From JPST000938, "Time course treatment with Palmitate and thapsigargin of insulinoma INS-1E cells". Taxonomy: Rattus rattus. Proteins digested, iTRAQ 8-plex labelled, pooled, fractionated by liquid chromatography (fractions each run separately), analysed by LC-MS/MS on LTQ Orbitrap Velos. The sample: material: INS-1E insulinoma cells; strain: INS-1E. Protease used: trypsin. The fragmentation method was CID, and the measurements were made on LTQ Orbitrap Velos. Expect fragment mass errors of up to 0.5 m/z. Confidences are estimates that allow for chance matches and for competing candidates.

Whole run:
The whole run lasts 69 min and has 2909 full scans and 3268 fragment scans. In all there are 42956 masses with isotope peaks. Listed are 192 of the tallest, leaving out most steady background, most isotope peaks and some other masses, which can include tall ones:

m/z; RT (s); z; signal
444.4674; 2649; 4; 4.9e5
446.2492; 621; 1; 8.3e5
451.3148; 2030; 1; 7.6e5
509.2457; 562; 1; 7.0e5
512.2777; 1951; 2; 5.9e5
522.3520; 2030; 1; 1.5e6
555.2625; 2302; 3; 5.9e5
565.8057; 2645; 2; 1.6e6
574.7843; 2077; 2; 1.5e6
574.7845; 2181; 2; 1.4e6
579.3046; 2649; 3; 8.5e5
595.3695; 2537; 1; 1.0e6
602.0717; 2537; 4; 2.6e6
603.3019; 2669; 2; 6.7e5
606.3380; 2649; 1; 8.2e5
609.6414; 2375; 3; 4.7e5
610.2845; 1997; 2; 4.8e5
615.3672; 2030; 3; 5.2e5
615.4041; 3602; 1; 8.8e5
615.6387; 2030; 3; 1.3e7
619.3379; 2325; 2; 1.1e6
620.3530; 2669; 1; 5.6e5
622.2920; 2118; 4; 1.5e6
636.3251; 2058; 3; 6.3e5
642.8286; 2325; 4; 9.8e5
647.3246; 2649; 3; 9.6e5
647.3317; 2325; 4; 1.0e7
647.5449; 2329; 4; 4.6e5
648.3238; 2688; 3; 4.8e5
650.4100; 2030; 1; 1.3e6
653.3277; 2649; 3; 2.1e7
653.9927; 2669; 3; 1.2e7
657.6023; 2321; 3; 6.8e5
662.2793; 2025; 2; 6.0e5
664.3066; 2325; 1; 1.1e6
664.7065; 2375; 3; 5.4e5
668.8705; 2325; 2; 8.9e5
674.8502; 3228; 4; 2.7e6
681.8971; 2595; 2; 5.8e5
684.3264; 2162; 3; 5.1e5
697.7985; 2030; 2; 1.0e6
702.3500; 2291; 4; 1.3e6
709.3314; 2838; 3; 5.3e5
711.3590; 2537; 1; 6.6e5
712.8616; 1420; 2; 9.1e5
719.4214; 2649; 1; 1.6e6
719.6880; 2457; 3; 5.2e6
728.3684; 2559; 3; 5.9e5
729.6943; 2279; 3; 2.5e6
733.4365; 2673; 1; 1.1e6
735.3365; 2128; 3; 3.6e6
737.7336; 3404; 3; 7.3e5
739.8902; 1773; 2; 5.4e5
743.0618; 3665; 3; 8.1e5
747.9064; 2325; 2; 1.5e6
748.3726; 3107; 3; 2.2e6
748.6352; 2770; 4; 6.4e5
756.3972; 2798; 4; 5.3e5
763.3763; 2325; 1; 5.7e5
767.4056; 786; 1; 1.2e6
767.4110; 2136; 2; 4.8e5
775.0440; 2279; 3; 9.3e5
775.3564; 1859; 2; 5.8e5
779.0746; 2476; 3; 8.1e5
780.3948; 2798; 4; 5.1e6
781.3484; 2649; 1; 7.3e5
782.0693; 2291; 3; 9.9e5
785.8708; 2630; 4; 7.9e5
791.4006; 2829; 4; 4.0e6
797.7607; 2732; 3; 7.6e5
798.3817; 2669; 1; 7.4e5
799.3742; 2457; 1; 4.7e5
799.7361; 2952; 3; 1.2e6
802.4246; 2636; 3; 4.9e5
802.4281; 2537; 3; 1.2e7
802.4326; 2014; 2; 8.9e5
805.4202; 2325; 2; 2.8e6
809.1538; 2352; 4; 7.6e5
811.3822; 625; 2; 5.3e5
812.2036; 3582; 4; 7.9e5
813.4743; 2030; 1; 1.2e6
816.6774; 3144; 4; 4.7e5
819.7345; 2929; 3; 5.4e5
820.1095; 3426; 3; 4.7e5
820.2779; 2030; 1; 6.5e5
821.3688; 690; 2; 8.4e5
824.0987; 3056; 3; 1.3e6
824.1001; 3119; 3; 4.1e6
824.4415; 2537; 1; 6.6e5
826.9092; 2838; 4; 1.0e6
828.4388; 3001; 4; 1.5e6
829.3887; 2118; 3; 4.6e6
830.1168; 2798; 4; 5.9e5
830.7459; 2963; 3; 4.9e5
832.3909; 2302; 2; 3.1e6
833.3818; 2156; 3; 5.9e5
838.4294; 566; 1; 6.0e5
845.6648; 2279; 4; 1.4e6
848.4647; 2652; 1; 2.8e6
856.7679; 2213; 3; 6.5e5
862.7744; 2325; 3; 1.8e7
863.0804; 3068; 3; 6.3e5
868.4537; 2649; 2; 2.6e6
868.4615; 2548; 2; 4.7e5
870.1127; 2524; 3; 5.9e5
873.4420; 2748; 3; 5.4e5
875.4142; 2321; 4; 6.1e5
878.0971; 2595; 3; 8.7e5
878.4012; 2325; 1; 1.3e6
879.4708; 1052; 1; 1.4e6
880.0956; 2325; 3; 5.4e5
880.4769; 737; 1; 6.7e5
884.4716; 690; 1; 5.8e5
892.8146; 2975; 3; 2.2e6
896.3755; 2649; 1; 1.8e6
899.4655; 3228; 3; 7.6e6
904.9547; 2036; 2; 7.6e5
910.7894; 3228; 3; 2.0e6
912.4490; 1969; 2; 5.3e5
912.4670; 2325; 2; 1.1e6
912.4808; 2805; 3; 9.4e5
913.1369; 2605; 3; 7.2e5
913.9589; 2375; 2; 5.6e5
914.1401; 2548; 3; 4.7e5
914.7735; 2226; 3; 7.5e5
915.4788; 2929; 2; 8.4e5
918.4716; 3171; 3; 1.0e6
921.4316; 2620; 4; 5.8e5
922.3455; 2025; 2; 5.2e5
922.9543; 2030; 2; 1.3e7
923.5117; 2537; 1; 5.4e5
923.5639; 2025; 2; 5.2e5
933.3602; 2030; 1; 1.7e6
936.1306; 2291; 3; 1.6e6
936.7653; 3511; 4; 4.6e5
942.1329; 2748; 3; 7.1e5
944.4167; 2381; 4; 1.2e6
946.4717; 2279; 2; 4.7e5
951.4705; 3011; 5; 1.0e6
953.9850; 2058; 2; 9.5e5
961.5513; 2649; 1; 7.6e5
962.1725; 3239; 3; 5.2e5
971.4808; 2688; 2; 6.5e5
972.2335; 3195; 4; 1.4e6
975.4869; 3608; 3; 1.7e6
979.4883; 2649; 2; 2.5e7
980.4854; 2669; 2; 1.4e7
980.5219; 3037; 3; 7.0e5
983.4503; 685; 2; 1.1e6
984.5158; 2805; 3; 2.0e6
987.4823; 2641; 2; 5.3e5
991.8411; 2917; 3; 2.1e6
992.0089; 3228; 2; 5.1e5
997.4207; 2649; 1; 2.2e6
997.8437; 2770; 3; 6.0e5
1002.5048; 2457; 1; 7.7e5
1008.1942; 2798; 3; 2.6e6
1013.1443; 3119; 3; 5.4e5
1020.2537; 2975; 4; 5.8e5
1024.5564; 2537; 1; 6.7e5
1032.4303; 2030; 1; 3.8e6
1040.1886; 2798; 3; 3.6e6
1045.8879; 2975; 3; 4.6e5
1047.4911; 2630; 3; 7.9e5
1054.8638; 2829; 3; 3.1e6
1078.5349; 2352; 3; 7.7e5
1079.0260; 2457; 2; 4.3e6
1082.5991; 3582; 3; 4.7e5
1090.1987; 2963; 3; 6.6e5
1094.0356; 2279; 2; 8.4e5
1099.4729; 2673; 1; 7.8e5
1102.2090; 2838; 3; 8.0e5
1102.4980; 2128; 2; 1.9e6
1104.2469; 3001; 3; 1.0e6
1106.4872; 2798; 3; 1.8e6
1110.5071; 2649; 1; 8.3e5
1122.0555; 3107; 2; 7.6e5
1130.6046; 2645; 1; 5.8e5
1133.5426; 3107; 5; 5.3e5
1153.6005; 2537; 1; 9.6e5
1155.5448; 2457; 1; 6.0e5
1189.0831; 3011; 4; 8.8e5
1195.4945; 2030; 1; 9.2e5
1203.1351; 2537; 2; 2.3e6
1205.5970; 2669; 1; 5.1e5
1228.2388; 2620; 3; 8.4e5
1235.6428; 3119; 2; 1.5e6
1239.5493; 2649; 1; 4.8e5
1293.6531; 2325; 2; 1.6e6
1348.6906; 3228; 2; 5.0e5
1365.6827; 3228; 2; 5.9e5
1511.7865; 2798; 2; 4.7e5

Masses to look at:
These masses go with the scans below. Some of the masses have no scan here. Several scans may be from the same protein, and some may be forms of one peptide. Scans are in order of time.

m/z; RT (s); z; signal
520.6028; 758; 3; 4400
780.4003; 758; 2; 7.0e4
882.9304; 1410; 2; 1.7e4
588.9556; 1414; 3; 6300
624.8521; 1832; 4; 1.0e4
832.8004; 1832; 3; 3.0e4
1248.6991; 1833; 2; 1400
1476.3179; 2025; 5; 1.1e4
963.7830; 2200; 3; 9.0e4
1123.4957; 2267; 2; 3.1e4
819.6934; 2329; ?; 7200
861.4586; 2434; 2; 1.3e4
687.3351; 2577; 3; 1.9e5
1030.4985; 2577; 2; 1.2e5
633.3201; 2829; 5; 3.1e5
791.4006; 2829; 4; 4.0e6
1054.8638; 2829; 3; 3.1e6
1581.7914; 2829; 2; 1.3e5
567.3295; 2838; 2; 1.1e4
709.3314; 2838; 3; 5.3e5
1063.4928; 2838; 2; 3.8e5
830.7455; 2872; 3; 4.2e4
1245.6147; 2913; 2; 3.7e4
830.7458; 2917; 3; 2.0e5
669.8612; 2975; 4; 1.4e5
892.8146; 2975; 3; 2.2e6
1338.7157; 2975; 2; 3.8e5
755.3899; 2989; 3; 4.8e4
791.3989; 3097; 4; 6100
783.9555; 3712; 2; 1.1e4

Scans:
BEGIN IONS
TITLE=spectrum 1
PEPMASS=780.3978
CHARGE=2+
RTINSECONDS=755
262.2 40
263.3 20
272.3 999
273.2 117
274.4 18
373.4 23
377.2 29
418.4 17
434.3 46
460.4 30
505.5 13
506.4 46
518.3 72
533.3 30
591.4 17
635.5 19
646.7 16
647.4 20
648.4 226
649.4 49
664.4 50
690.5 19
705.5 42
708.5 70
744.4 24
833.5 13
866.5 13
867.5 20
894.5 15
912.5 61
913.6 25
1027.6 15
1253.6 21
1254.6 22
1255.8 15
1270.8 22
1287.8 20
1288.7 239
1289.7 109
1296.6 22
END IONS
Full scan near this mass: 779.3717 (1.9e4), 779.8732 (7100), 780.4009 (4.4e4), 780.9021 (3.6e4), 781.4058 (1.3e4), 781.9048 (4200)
Peak labels: {"272.3": "y2", "434.3": "b1", "533.3": "b2", "648.4": "b3", "705.5": "b4", "833.5": "b5", "1288.7": "b10", "894.5": "y9-H2O", "1270.8": "b10-H2O", "649.4": "b3 M+1", "1289.7": "b10 M+1"}
Leading candidate: [+304.2054]-EVN[+0.9840]GQPVGSDPR
P(correct): 0.98
Could also be: none found

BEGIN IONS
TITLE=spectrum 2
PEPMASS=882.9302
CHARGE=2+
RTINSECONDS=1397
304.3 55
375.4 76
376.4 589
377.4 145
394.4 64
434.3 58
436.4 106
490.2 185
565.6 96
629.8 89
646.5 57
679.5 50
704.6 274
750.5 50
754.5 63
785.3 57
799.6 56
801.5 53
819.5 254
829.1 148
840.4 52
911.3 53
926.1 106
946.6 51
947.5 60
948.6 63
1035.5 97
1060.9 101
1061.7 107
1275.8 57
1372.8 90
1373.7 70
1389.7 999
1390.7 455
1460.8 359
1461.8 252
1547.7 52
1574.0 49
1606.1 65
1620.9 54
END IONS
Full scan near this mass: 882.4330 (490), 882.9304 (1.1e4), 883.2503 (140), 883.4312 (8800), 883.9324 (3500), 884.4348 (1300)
Peak labels: {"375.4": "y3", "490.2": "y4", "704.6": "y6", "819.5": "y7", "948.6": "y8", "1035.5": "y9", "1389.7": "y12", "376.4": "b1", "946.6": "b6", "1061.7": "b7", "1275.8": "b9", "801.5": "y7-H2O", "799.6": "b5-H2O", "1574.0": "b12-NH3", "1372.8": "b10-H2O or y12-NH3", "377.4": "b1 M+1"}
Leading candidate: [+304.2054]-APQESEDVDDVTR
P(correct): 0.99
Could also be: none found

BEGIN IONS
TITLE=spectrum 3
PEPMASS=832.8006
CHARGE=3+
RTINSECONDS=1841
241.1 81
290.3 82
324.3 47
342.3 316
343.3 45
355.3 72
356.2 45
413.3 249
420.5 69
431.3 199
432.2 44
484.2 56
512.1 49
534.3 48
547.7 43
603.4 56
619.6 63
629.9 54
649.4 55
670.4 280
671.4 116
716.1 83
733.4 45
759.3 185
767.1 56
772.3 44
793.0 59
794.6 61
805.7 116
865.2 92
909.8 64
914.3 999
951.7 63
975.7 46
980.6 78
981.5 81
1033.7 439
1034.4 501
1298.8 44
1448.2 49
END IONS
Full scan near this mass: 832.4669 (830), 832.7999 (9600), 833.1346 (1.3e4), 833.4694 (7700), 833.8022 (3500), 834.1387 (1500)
Peak labels: {"619.6": "y3", "759.3": "y9²⁺", "794.6": "y10²⁺", "914.3": "y13²⁺", "1033.7": "y16²⁺", "431.3": "b4", "670.4": "b7", "980.6": "b11", "241.1": "b2-H2O", "342.3": "b3-H2O", "413.3": "b4-H2O", "432.2": "b4 M+1", "671.4": "b7 M+1"}
Leading candidate: [+42.0106]-SETAPAAPAAAPPAEK[+304.2054]APAK[+304.2054]
P(correct): 0.90
Could also be: none found

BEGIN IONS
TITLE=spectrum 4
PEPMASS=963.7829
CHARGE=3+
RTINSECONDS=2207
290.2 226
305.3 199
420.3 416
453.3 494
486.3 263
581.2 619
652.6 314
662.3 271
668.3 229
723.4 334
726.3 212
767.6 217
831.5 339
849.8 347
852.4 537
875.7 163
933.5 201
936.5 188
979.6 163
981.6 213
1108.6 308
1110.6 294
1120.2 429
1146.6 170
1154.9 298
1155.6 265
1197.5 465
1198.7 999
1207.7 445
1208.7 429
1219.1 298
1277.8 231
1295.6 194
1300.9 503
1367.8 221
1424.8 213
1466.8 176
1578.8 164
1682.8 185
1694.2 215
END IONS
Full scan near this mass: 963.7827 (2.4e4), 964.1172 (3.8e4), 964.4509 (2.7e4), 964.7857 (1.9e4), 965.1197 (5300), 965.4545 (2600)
Peak labels: {"290.2": "y2", "453.3": "y3", "581.2": "y4", "723.4": "y6", "852.4": "y7", "981.6": "y8", "1197.5": "y10", "1367.8": "y12", "1424.8": "y13", "1682.8": "y17", "979.6": "b5", "1108.6": "b6", "1207.7": "b7", "1154.9": "b20²⁺", "1219.1": "b21²⁺", "1578.8": "y16-NH3", "1110.6": "y9 or b19-H2O²⁺", "1300.9": "b22²⁺ or y22²⁺"}
Leading candidate: [+42.0106]-M[+15.9949]VEK[+304.2054]EEVSGGGGGISEEEAAQYDR
P(correct): 0.99
Could also be: none found

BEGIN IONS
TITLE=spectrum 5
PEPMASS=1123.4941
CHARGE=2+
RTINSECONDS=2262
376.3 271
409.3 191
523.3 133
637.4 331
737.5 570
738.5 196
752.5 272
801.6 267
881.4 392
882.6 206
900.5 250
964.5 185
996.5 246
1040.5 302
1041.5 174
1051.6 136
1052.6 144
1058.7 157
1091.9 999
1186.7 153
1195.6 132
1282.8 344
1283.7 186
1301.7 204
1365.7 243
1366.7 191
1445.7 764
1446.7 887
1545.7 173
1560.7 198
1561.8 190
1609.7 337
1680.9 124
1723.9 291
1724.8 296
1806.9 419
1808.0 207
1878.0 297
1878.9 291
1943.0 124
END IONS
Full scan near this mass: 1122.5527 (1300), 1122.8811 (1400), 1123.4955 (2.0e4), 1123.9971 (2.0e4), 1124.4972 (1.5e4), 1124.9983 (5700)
Peak labels: {"409.3": "y3", "637.4": "y5", "752.5": "y6", "881.4": "y7", "996.5": "y8", "1195.6": "y10", "1282.8": "y11", "1445.7": "y12", "1560.7": "y13", "1723.9": "y14", "376.3": "b1", "523.3": "b2", "801.6": "b4", "964.5": "b5", "1051.6": "b6", "1365.7": "b9", "1609.7": "b11", "882.6": "y7 M+1", "1283.7": "y11 M+1", "1366.7": "b9 M+1", "1561.8": "y13 M+1", "1724.8": "y14 M+1"}
Leading candidate: [+304.2054]-AM[+15.9949]YDYSAQDEDEVSFR
P(correct): 0.99
Could also be: none found

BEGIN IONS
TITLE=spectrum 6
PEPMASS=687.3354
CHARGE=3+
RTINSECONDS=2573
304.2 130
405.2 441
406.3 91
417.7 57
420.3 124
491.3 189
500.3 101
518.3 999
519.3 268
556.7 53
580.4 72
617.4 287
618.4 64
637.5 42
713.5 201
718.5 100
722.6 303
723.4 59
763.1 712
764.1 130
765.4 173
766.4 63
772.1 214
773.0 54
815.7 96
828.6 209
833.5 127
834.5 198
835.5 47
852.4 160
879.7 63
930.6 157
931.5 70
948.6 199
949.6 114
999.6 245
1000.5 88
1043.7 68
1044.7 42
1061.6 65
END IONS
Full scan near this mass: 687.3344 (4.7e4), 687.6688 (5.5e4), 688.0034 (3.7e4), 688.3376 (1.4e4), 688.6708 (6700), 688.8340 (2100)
Peak labels: {"304.2": "y2", "405.2": "y3", "518.3": "y4", "617.4": "y5", "718.5": "y6", "833.5": "y7", "948.6": "y8", "1061.6": "y9", "420.3": "b1", "580.4": "b2", "637.5": "b3", "765.4": "b4", "852.4": "b5", "999.6": "b6", "722.6": "b10²⁺", "772.1": "b11²⁺", "828.6": "b12²⁺", "1043.7": "y9-H2O", "834.5": "b5-H2O", "713.5": "b10-H2O²⁺", "763.1": "b11-H2O²⁺", "406.3": "y3 M+1", "519.3": "y4 M+1", "618.4": "y5 M+1", "766.4": "b4 M+1", "949.6": "y8 M+1", "1000.5": "b6 M+1", "1044.7": "y9-H2O M+1"}
Leading candidate: [+304.2054]-DC[+57.0215]GQSFLDDTVITER
P(correct): 0.99
Could also be: none found

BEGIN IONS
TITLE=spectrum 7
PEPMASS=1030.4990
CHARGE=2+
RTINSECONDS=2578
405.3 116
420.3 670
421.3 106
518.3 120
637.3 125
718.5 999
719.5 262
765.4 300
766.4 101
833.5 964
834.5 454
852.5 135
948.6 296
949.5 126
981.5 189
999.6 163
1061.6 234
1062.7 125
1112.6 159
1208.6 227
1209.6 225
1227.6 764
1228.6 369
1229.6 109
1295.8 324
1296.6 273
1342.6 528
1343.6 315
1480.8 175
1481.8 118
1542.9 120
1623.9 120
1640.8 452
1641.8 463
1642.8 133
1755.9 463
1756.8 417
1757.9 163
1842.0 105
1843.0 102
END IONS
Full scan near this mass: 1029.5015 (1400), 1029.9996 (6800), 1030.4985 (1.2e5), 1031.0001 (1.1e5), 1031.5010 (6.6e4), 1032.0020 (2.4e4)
The same neutral mass as scan 6, in a different charge state and at about the same time. Shared peaks include scan 6's b5, b6, y3, y4, y6, y7, y8 and y9.
Peak labels: {"405.3": "y3", "518.3": "y4", "718.5": "y6", "833.5": "y7", "948.6": "y8", "1061.6": "y9", "1208.6": "y10", "1295.8": "y11", "1480.8": "y13", "1640.8": "y14", "420.3": "b1", "637.3": "b3", "765.4": "b4", "852.5": "b5", "999.6": "b6", "1112.6": "b7", "1227.6": "b8", "1342.6": "b9", "1542.9": "b11", "981.5": "b6-H2O", "421.3": "b1 M+1", "719.5": "y6 M+1", "766.4": "b4 M+1", "834.5": "y7 M+1", "949.5": "y8 M+1", "1062.7": "y9 M+1", "1228.6": "b8 M+1", "1296.6": "y11 M+1", "1343.6": "b9 M+1", "1481.8": "y13 M+1", "1641.8": "y14 M+1"}
Leading candidate: [+304.2054]-DC[+57.0215]GQSFLDDTVITER
P(correct): 0.99
Could also be: none found

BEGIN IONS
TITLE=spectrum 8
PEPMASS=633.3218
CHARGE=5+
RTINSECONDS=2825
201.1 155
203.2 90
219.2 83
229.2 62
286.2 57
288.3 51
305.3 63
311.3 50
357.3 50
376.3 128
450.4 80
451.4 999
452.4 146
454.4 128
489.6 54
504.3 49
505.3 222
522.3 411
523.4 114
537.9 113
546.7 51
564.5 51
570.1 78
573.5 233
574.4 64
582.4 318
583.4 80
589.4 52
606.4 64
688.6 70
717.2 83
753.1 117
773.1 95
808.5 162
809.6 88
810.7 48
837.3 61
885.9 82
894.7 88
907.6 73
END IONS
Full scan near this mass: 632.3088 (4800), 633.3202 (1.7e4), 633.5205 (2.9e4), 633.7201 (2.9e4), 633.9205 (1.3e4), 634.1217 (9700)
Peak labels: {"451.4": "y1", "522.3": "y2", "773.1": "y11²⁺", "894.7": "y14²⁺", "376.3": "b1", "505.3": "b2", "907.6": "b6", "454.4": "b6²⁺", "582.4": "b9²⁺", "808.5": "b5 or y12²⁺", "452.4": "y1 M+1", "523.4": "y2 M+1"}
Leading candidate: [+304.2054]-AETSDVANAVLDGADC[+57.0215]IM[+15.9949]LSGETAK[+304.2054]
P(correct): 0.90
Could also be: none found

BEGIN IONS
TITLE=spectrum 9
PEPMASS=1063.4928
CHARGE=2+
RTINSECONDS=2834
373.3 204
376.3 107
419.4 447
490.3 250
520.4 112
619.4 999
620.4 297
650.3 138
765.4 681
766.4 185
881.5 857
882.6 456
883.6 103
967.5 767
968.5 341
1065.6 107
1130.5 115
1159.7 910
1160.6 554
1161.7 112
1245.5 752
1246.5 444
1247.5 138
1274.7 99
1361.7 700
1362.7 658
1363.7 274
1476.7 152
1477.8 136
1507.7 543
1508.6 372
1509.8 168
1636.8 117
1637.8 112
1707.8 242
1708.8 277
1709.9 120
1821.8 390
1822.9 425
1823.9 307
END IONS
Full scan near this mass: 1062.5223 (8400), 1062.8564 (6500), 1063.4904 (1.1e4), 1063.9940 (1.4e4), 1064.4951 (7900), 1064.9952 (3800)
Peak labels: {"373.3": "y3", "520.4": "y4", "619.4": "y5", "881.5": "y7", "1159.7": "y9", "1274.7": "y10", "1361.7": "y11", "1476.7": "y12", "1636.8": "y13", "1707.8": "y14", "419.4": "b1", "490.3": "b2", "650.3": "b3", "765.4": "b4", "967.5": "b6", "1130.5": "b7", "1245.5": "b8", "1507.7": "b10", "620.4": "y5 M+1", "766.4": "b4 M+1", "882.6": "y7 M+1", "968.5": "b6 M+1", "1160.6": "y9 M+1", "1246.5": "b8 M+1", "1362.7": "y11 M+1", "1477.8": "y12 M+1", "1508.6": "b10 M+1", "1637.8": "y13 M+1", "1708.8": "y14 M+1"}
Leading candidate: [+304.2054]-NAC[+57.0215]DSDYDFDVFVVR
P(correct): 0.99
Could also be: none found

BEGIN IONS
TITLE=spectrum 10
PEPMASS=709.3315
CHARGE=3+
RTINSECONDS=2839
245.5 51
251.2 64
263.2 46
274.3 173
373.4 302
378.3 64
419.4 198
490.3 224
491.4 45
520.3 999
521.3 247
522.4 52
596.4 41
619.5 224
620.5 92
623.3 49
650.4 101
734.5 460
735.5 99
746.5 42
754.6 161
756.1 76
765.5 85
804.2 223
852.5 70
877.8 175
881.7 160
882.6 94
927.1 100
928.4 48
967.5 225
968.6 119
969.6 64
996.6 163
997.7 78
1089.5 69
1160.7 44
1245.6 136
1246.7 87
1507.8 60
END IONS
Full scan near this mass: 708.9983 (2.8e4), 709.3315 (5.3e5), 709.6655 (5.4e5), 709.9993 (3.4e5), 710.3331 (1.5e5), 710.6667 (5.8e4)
Same neutral mass as scan 9, at another charge and at about the same time. The peaks in common include that scan's b4, b6, b8, b10, y3, y4, y5 and y7.
Peak labels: {"274.3": "y2", "373.4": "y3", "520.3": "y4", "619.5": "y5", "734.5": "y6", "881.7": "y7", "996.6": "y8", "419.4": "b1", "490.3": "b2", "650.4": "b3", "765.5": "b4", "852.5": "b5", "967.5": "b6", "1245.6": "b8", "623.3": "b8²⁺", "1507.8": "b10", "754.6": "b10²⁺", "804.2": "b11²⁺", "877.8": "b12²⁺", "927.1": "b13²⁺", "491.4": "b2 M+1", "521.3": "y4 M+1", "620.5": "y5 M+1", "735.5": "y6 M+1", "882.6": "y7 M+1", "968.6": "b6 M+1", "997.7": "y8 M+1", "1246.7": "b8 M+1"}
Leading candidate: [+304.2054]-NAC[+57.0215]DSDYDFDVFVVR
P(correct): 0.99
Could also be: none found

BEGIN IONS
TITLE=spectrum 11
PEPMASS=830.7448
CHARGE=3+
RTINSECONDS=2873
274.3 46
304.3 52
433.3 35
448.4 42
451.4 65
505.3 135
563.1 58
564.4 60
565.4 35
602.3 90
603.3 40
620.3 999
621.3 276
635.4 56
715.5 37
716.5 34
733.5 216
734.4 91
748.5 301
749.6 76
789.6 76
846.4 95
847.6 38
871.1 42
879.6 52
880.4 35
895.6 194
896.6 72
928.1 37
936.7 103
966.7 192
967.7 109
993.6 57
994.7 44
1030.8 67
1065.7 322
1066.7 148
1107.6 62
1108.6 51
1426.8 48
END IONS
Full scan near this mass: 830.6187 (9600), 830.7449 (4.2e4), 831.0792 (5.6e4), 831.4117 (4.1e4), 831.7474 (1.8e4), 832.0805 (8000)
Peak labels: {"304.3": "y2", "448.4": "y4", "505.3": "y5", "620.3": "y6", "733.5": "y7", "846.4": "y8", "993.6": "y9", "1107.6": "y10", "564.4": "b3", "635.4": "b4", "748.5": "b5", "895.6": "b6", "966.7": "b7", "1065.7": "b8", "879.6": "b14²⁺", "602.3": "y6-H2O", "715.5": "y7-H2O", "789.6": "y15-H2O²⁺", "621.3": "y6 M+1", "734.4": "y7 M+1", "847.6": "y8 M+1", "896.6": "b6 M+1", "967.7": "b7 M+1", "994.7": "y9 M+1", "1066.7": "b8 M+1", "1108.6": "y10 M+1"}
Leading candidate: [+304.2054]-GDSALFAVNGFNM[+15.9949]LIN[+0.9840]GGSER
P(correct): 0.95
Could also be: none found

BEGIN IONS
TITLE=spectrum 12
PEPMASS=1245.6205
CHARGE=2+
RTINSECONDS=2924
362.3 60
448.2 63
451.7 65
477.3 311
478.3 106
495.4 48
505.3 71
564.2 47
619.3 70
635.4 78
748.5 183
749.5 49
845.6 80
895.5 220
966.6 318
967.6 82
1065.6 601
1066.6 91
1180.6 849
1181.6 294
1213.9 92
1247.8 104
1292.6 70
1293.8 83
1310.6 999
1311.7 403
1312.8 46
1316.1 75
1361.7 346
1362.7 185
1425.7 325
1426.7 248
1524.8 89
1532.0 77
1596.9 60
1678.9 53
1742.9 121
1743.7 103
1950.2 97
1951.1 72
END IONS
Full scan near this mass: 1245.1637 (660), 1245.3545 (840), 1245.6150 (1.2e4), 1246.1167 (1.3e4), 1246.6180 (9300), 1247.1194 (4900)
Same neutral mass as scan 11, in a different charge state. A modification may sit on another residue here, which would move the fragments between the two sites. Shared peaks include scan 11's b3, b4, b5, b6, b7, b8, y4 and y5.
Peak labels: {"448.2": "y4", "505.3": "y5", "619.3": "y6", "845.6": "y8", "1310.6": "y12", "1425.7": "y13", "1524.8": "y14", "1742.9": "y16", "362.3": "b1", "477.3": "b2", "564.2": "b3", "635.4": "b4", "748.5": "b5", "895.5": "b6", "966.6": "b7", "1065.6": "b8", "1180.6": "b9", "1292.6": "y12-H2O", "1293.8": "y12-NH3", "478.3": "b2 M+1", "749.5": "b5 M+1", "967.6": "b7 M+1", "1066.6": "b8 M+1", "1181.6": "b9 M+1", "1311.7": "y12 M+1", "1426.7": "y13 M+1"}
Leading candidate: [+304.2054]-GDSALFAVN[+0.9840]GFNM[+15.9949]LINGGSER
P(correct): 0.99
Could also be: none found

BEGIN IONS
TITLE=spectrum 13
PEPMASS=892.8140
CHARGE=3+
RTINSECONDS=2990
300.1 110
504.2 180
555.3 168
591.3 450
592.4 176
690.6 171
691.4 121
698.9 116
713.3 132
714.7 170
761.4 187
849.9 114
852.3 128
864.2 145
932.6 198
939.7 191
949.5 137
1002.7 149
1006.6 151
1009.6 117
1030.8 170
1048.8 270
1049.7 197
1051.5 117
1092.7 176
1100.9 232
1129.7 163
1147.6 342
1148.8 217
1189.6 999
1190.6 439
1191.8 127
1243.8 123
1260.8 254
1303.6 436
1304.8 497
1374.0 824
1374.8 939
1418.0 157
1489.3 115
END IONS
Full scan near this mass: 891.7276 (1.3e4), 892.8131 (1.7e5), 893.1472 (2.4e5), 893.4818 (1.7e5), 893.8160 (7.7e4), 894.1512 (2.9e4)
Peak labels: {"504.2": "y4", "591.3": "y5", "690.6": "y6", "761.4": "y7", "1092.7": "y10", "1189.6": "y11", "1303.6": "y12", "949.5": "b6", "1048.8": "b7", "1147.6": "b8", "1260.8": "b9", "1374.0": "b10", "1129.7": "b8-H2O", "592.4": "y5 M+1", "1049.7": "b7 M+1", "1190.6": "y11 M+1"}
Leading candidate: [+304.2054]-SDVLETVVLINPSDEAVSTEVR
P(correct): 0.99
Could also be: none found

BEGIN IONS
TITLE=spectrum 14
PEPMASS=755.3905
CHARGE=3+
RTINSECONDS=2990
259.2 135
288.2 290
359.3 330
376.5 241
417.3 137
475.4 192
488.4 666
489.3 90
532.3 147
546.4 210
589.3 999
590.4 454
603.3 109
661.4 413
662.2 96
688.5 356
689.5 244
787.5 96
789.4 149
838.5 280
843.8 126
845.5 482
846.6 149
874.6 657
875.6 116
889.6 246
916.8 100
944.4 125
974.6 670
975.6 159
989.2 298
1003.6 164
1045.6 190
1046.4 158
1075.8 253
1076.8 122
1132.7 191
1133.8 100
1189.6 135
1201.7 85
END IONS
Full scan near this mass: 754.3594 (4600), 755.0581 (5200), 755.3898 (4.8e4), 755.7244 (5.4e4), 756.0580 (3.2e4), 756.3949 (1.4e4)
Peak labels: {"288.2": "y2", "359.3": "y3", "488.4": "y4", "589.3": "y5", "688.5": "y6", "874.6": "y8", "1003.6": "y9", "1189.6": "y11", "376.5": "b1", "475.4": "b2", "546.4": "b3", "661.4": "b4", "845.5": "b6", "974.6": "b7", "1075.8": "b8", "838.5": "b14²⁺", "989.2": "b17²⁺", "1045.6": "b18²⁺", "1132.7": "b9 or y10", "489.3": "y4 M+1", "590.4": "y5 M+1", "846.6": "b6 M+1", "875.6": "y8 M+1", "975.6": "b7 M+1", "1076.8": "b8 M+1"}
Leading candidate: [+304.2054]-AVADALETGEEDAVTEALR
P(correct): 0.99
Could also be: none found

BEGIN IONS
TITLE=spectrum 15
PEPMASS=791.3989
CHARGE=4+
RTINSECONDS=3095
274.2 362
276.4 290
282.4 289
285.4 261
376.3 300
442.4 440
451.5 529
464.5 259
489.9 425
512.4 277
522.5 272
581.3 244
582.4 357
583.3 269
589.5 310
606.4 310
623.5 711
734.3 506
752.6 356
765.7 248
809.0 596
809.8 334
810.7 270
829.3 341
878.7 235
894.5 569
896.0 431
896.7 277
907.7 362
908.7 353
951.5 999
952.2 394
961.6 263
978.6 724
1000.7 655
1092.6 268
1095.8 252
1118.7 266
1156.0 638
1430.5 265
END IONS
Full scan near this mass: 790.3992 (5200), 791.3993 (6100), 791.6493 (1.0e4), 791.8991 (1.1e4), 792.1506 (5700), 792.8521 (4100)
The same neutral mass as scan 8, at another charge, but 4 min later. Recurring here: scan 8's b1, b6, y1, y2 and y14²⁺.
Peak labels: {"451.5": "y1", "522.5": "y2", "623.5": "y3", "752.6": "y4", "896.7": "y6", "894.5": "y14²⁺", "1000.7": "y16²⁺", "376.3": "b1", "606.4": "b3", "907.7": "b6", "978.6": "b7", "1092.6": "b8", "878.7": "y6-H2O", "961.6": "b7-NH3", "765.7": "b13-H2O²⁺"}
Leading candidate: [+304.2054]-AETSDVANAVLDGADC[+57.0215]IM[+15.9949]LSGETAK[+304.2054]
P(correct): 0.99
Could also be: none found

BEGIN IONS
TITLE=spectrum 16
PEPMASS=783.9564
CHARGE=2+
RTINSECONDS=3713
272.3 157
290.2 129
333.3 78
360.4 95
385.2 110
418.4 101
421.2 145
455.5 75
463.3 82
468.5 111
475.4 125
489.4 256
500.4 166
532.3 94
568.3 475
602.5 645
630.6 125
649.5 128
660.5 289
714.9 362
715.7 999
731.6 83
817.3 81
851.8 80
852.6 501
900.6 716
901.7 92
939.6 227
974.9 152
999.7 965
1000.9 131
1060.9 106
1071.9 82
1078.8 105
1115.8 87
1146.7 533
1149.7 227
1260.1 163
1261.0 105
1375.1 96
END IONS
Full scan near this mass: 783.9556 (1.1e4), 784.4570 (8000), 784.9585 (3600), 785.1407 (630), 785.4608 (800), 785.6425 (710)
Peak labels: {"421.2": "y4", "568.3": "y5", "852.6": "y8", "1149.7": "y11", "418.4": "b1", "489.4": "b2", "602.5": "b3", "715.7": "b4", "900.6": "b6", "999.7": "b7", "1146.7": "b8", "290.2": "y3-H2O", "901.7": "b6 M+1"}
Leading candidate: [+304.2054]-LALLGQVFLDSS
P(correct): 0.99
Could also be: none found

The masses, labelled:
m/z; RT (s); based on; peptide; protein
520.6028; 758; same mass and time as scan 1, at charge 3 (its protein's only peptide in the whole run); [+304.2054]-EVN[+0.9840]GQPVGSDPR; Mpp2 (rests on one peptide)
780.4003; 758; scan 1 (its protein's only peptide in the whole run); [+304.2054]-EVN[+0.9840]GQPVGSDPR; Mpp2 (rests on one peptide)
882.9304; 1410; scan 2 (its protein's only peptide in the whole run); [+304.2054]-APQESEDVDDVTR; Rbmx2 (rests on one peptide)
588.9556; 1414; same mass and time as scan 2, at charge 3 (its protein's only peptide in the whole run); [+304.2054]-APQESEDVDDVTR; Rbmx2 (rests on one peptide)
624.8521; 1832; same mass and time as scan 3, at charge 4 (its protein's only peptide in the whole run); [+42.0106]-SETAPAAPAAAPPAEK[+304.2054]APAK[+304.2054]; H1f2 (rests on one peptide)
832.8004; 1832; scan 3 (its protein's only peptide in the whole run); [+42.0106]-SETAPAAPAAAPPAEK[+304.2054]APAK[+304.2054]; H1f2 (rests on one peptide)
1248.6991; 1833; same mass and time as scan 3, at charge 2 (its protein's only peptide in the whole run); [+42.0106]-SETAPAAPAAAPPAEK[+304.2054]APAK[+304.2054]; H1f2 (rests on one peptide)
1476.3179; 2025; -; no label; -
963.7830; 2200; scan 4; [+42.0106]-M[+15.9949]VEK[+304.2054]EEVSGGGGGISEEEAAQYDR; Sae1
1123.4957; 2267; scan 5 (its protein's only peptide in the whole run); [+304.2054]-AM[+15.9949]YDYSAQDEDEVSFR; Nebl (rests on one peptide)
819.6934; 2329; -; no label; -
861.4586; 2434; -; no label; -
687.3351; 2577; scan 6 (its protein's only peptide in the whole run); [+304.2054]-DC[+57.0215]GQSFLDDTVITER; Peg3 (rests on one peptide)
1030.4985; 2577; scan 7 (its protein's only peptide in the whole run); [+304.2054]-DC[+57.0215]GQSFLDDTVITER; Peg3 (rests on one peptide)
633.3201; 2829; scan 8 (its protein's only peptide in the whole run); [+304.2054]-AETSDVANAVLDGADC[+57.0215]IM[+15.9949]LSGETAK[+304.2054]; Pklr (rests on one peptide)
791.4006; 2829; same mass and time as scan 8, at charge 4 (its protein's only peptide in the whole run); [+304.2054]-AETSDVANAVLDGADC[+57.0215]IM[+15.9949]LSGETAK[+304.2054]; Pklr (rests on one peptide)
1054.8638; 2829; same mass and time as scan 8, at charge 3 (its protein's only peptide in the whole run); [+304.2054]-AETSDVANAVLDGADC[+57.0215]IM[+15.9949]LSGETAK[+304.2054]; Pklr (rests on one peptide)
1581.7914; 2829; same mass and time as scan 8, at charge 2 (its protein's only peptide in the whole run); [+304.2054]-AETSDVANAVLDGADC[+57.0215]IM[+15.9949]LSGETAK[+304.2054]; Pklr (rests on one peptide)
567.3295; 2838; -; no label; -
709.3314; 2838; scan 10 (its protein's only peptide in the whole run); [+304.2054]-NAC[+57.0215]DSDYDFDVFVVR; Ndufv1 (rests on one peptide)
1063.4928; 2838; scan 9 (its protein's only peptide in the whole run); [+304.2054]-NAC[+57.0215]DSDYDFDVFVVR; Ndufv1 (rests on one peptide)
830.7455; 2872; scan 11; [+304.2054]-GDSALFAVNGFNM[+15.9949]LIN[+0.9840]GGSER; Map1b
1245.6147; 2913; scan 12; [+304.2054]-GDSALFAVN[+0.9840]GFNM[+15.9949]LINGGSER; Map1b
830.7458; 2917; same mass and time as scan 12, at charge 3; [+304.2054]-GDSALFAVN[+0.9840]GFNM[+15.9949]LINGGSER; Map1b
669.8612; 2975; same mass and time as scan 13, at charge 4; [+304.2054]-SDVLETVVLINPSDEAVSTEVR; Map1b
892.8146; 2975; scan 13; [+304.2054]-SDVLETVVLINPSDEAVSTEVR; Map1b
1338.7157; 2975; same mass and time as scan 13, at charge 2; [+304.2054]-SDVLETVVLINPSDEAVSTEVR; Map1b
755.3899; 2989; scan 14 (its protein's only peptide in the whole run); [+304.2054]-AVADALETGEEDAVTEALR; Ric8a (rests on one peptide)
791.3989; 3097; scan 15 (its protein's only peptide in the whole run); [+304.2054]-AETSDVANAVLDGADC[+57.0215]IM[+15.9949]LSGETAK[+304.2054]; Pklr (rests on one peptide)
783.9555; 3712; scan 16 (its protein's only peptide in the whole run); [+304.2054]-LALLGQVFLDSS; Edem2 (rests on one peptide)

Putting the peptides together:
- Scans 11, 12 and 13: 2 peptides of Microtubule-associated protein 1B (Map1b, P15205, Rattus norvegicus). These scans cover residues 104-125 and 270-290 of its 2461 residues.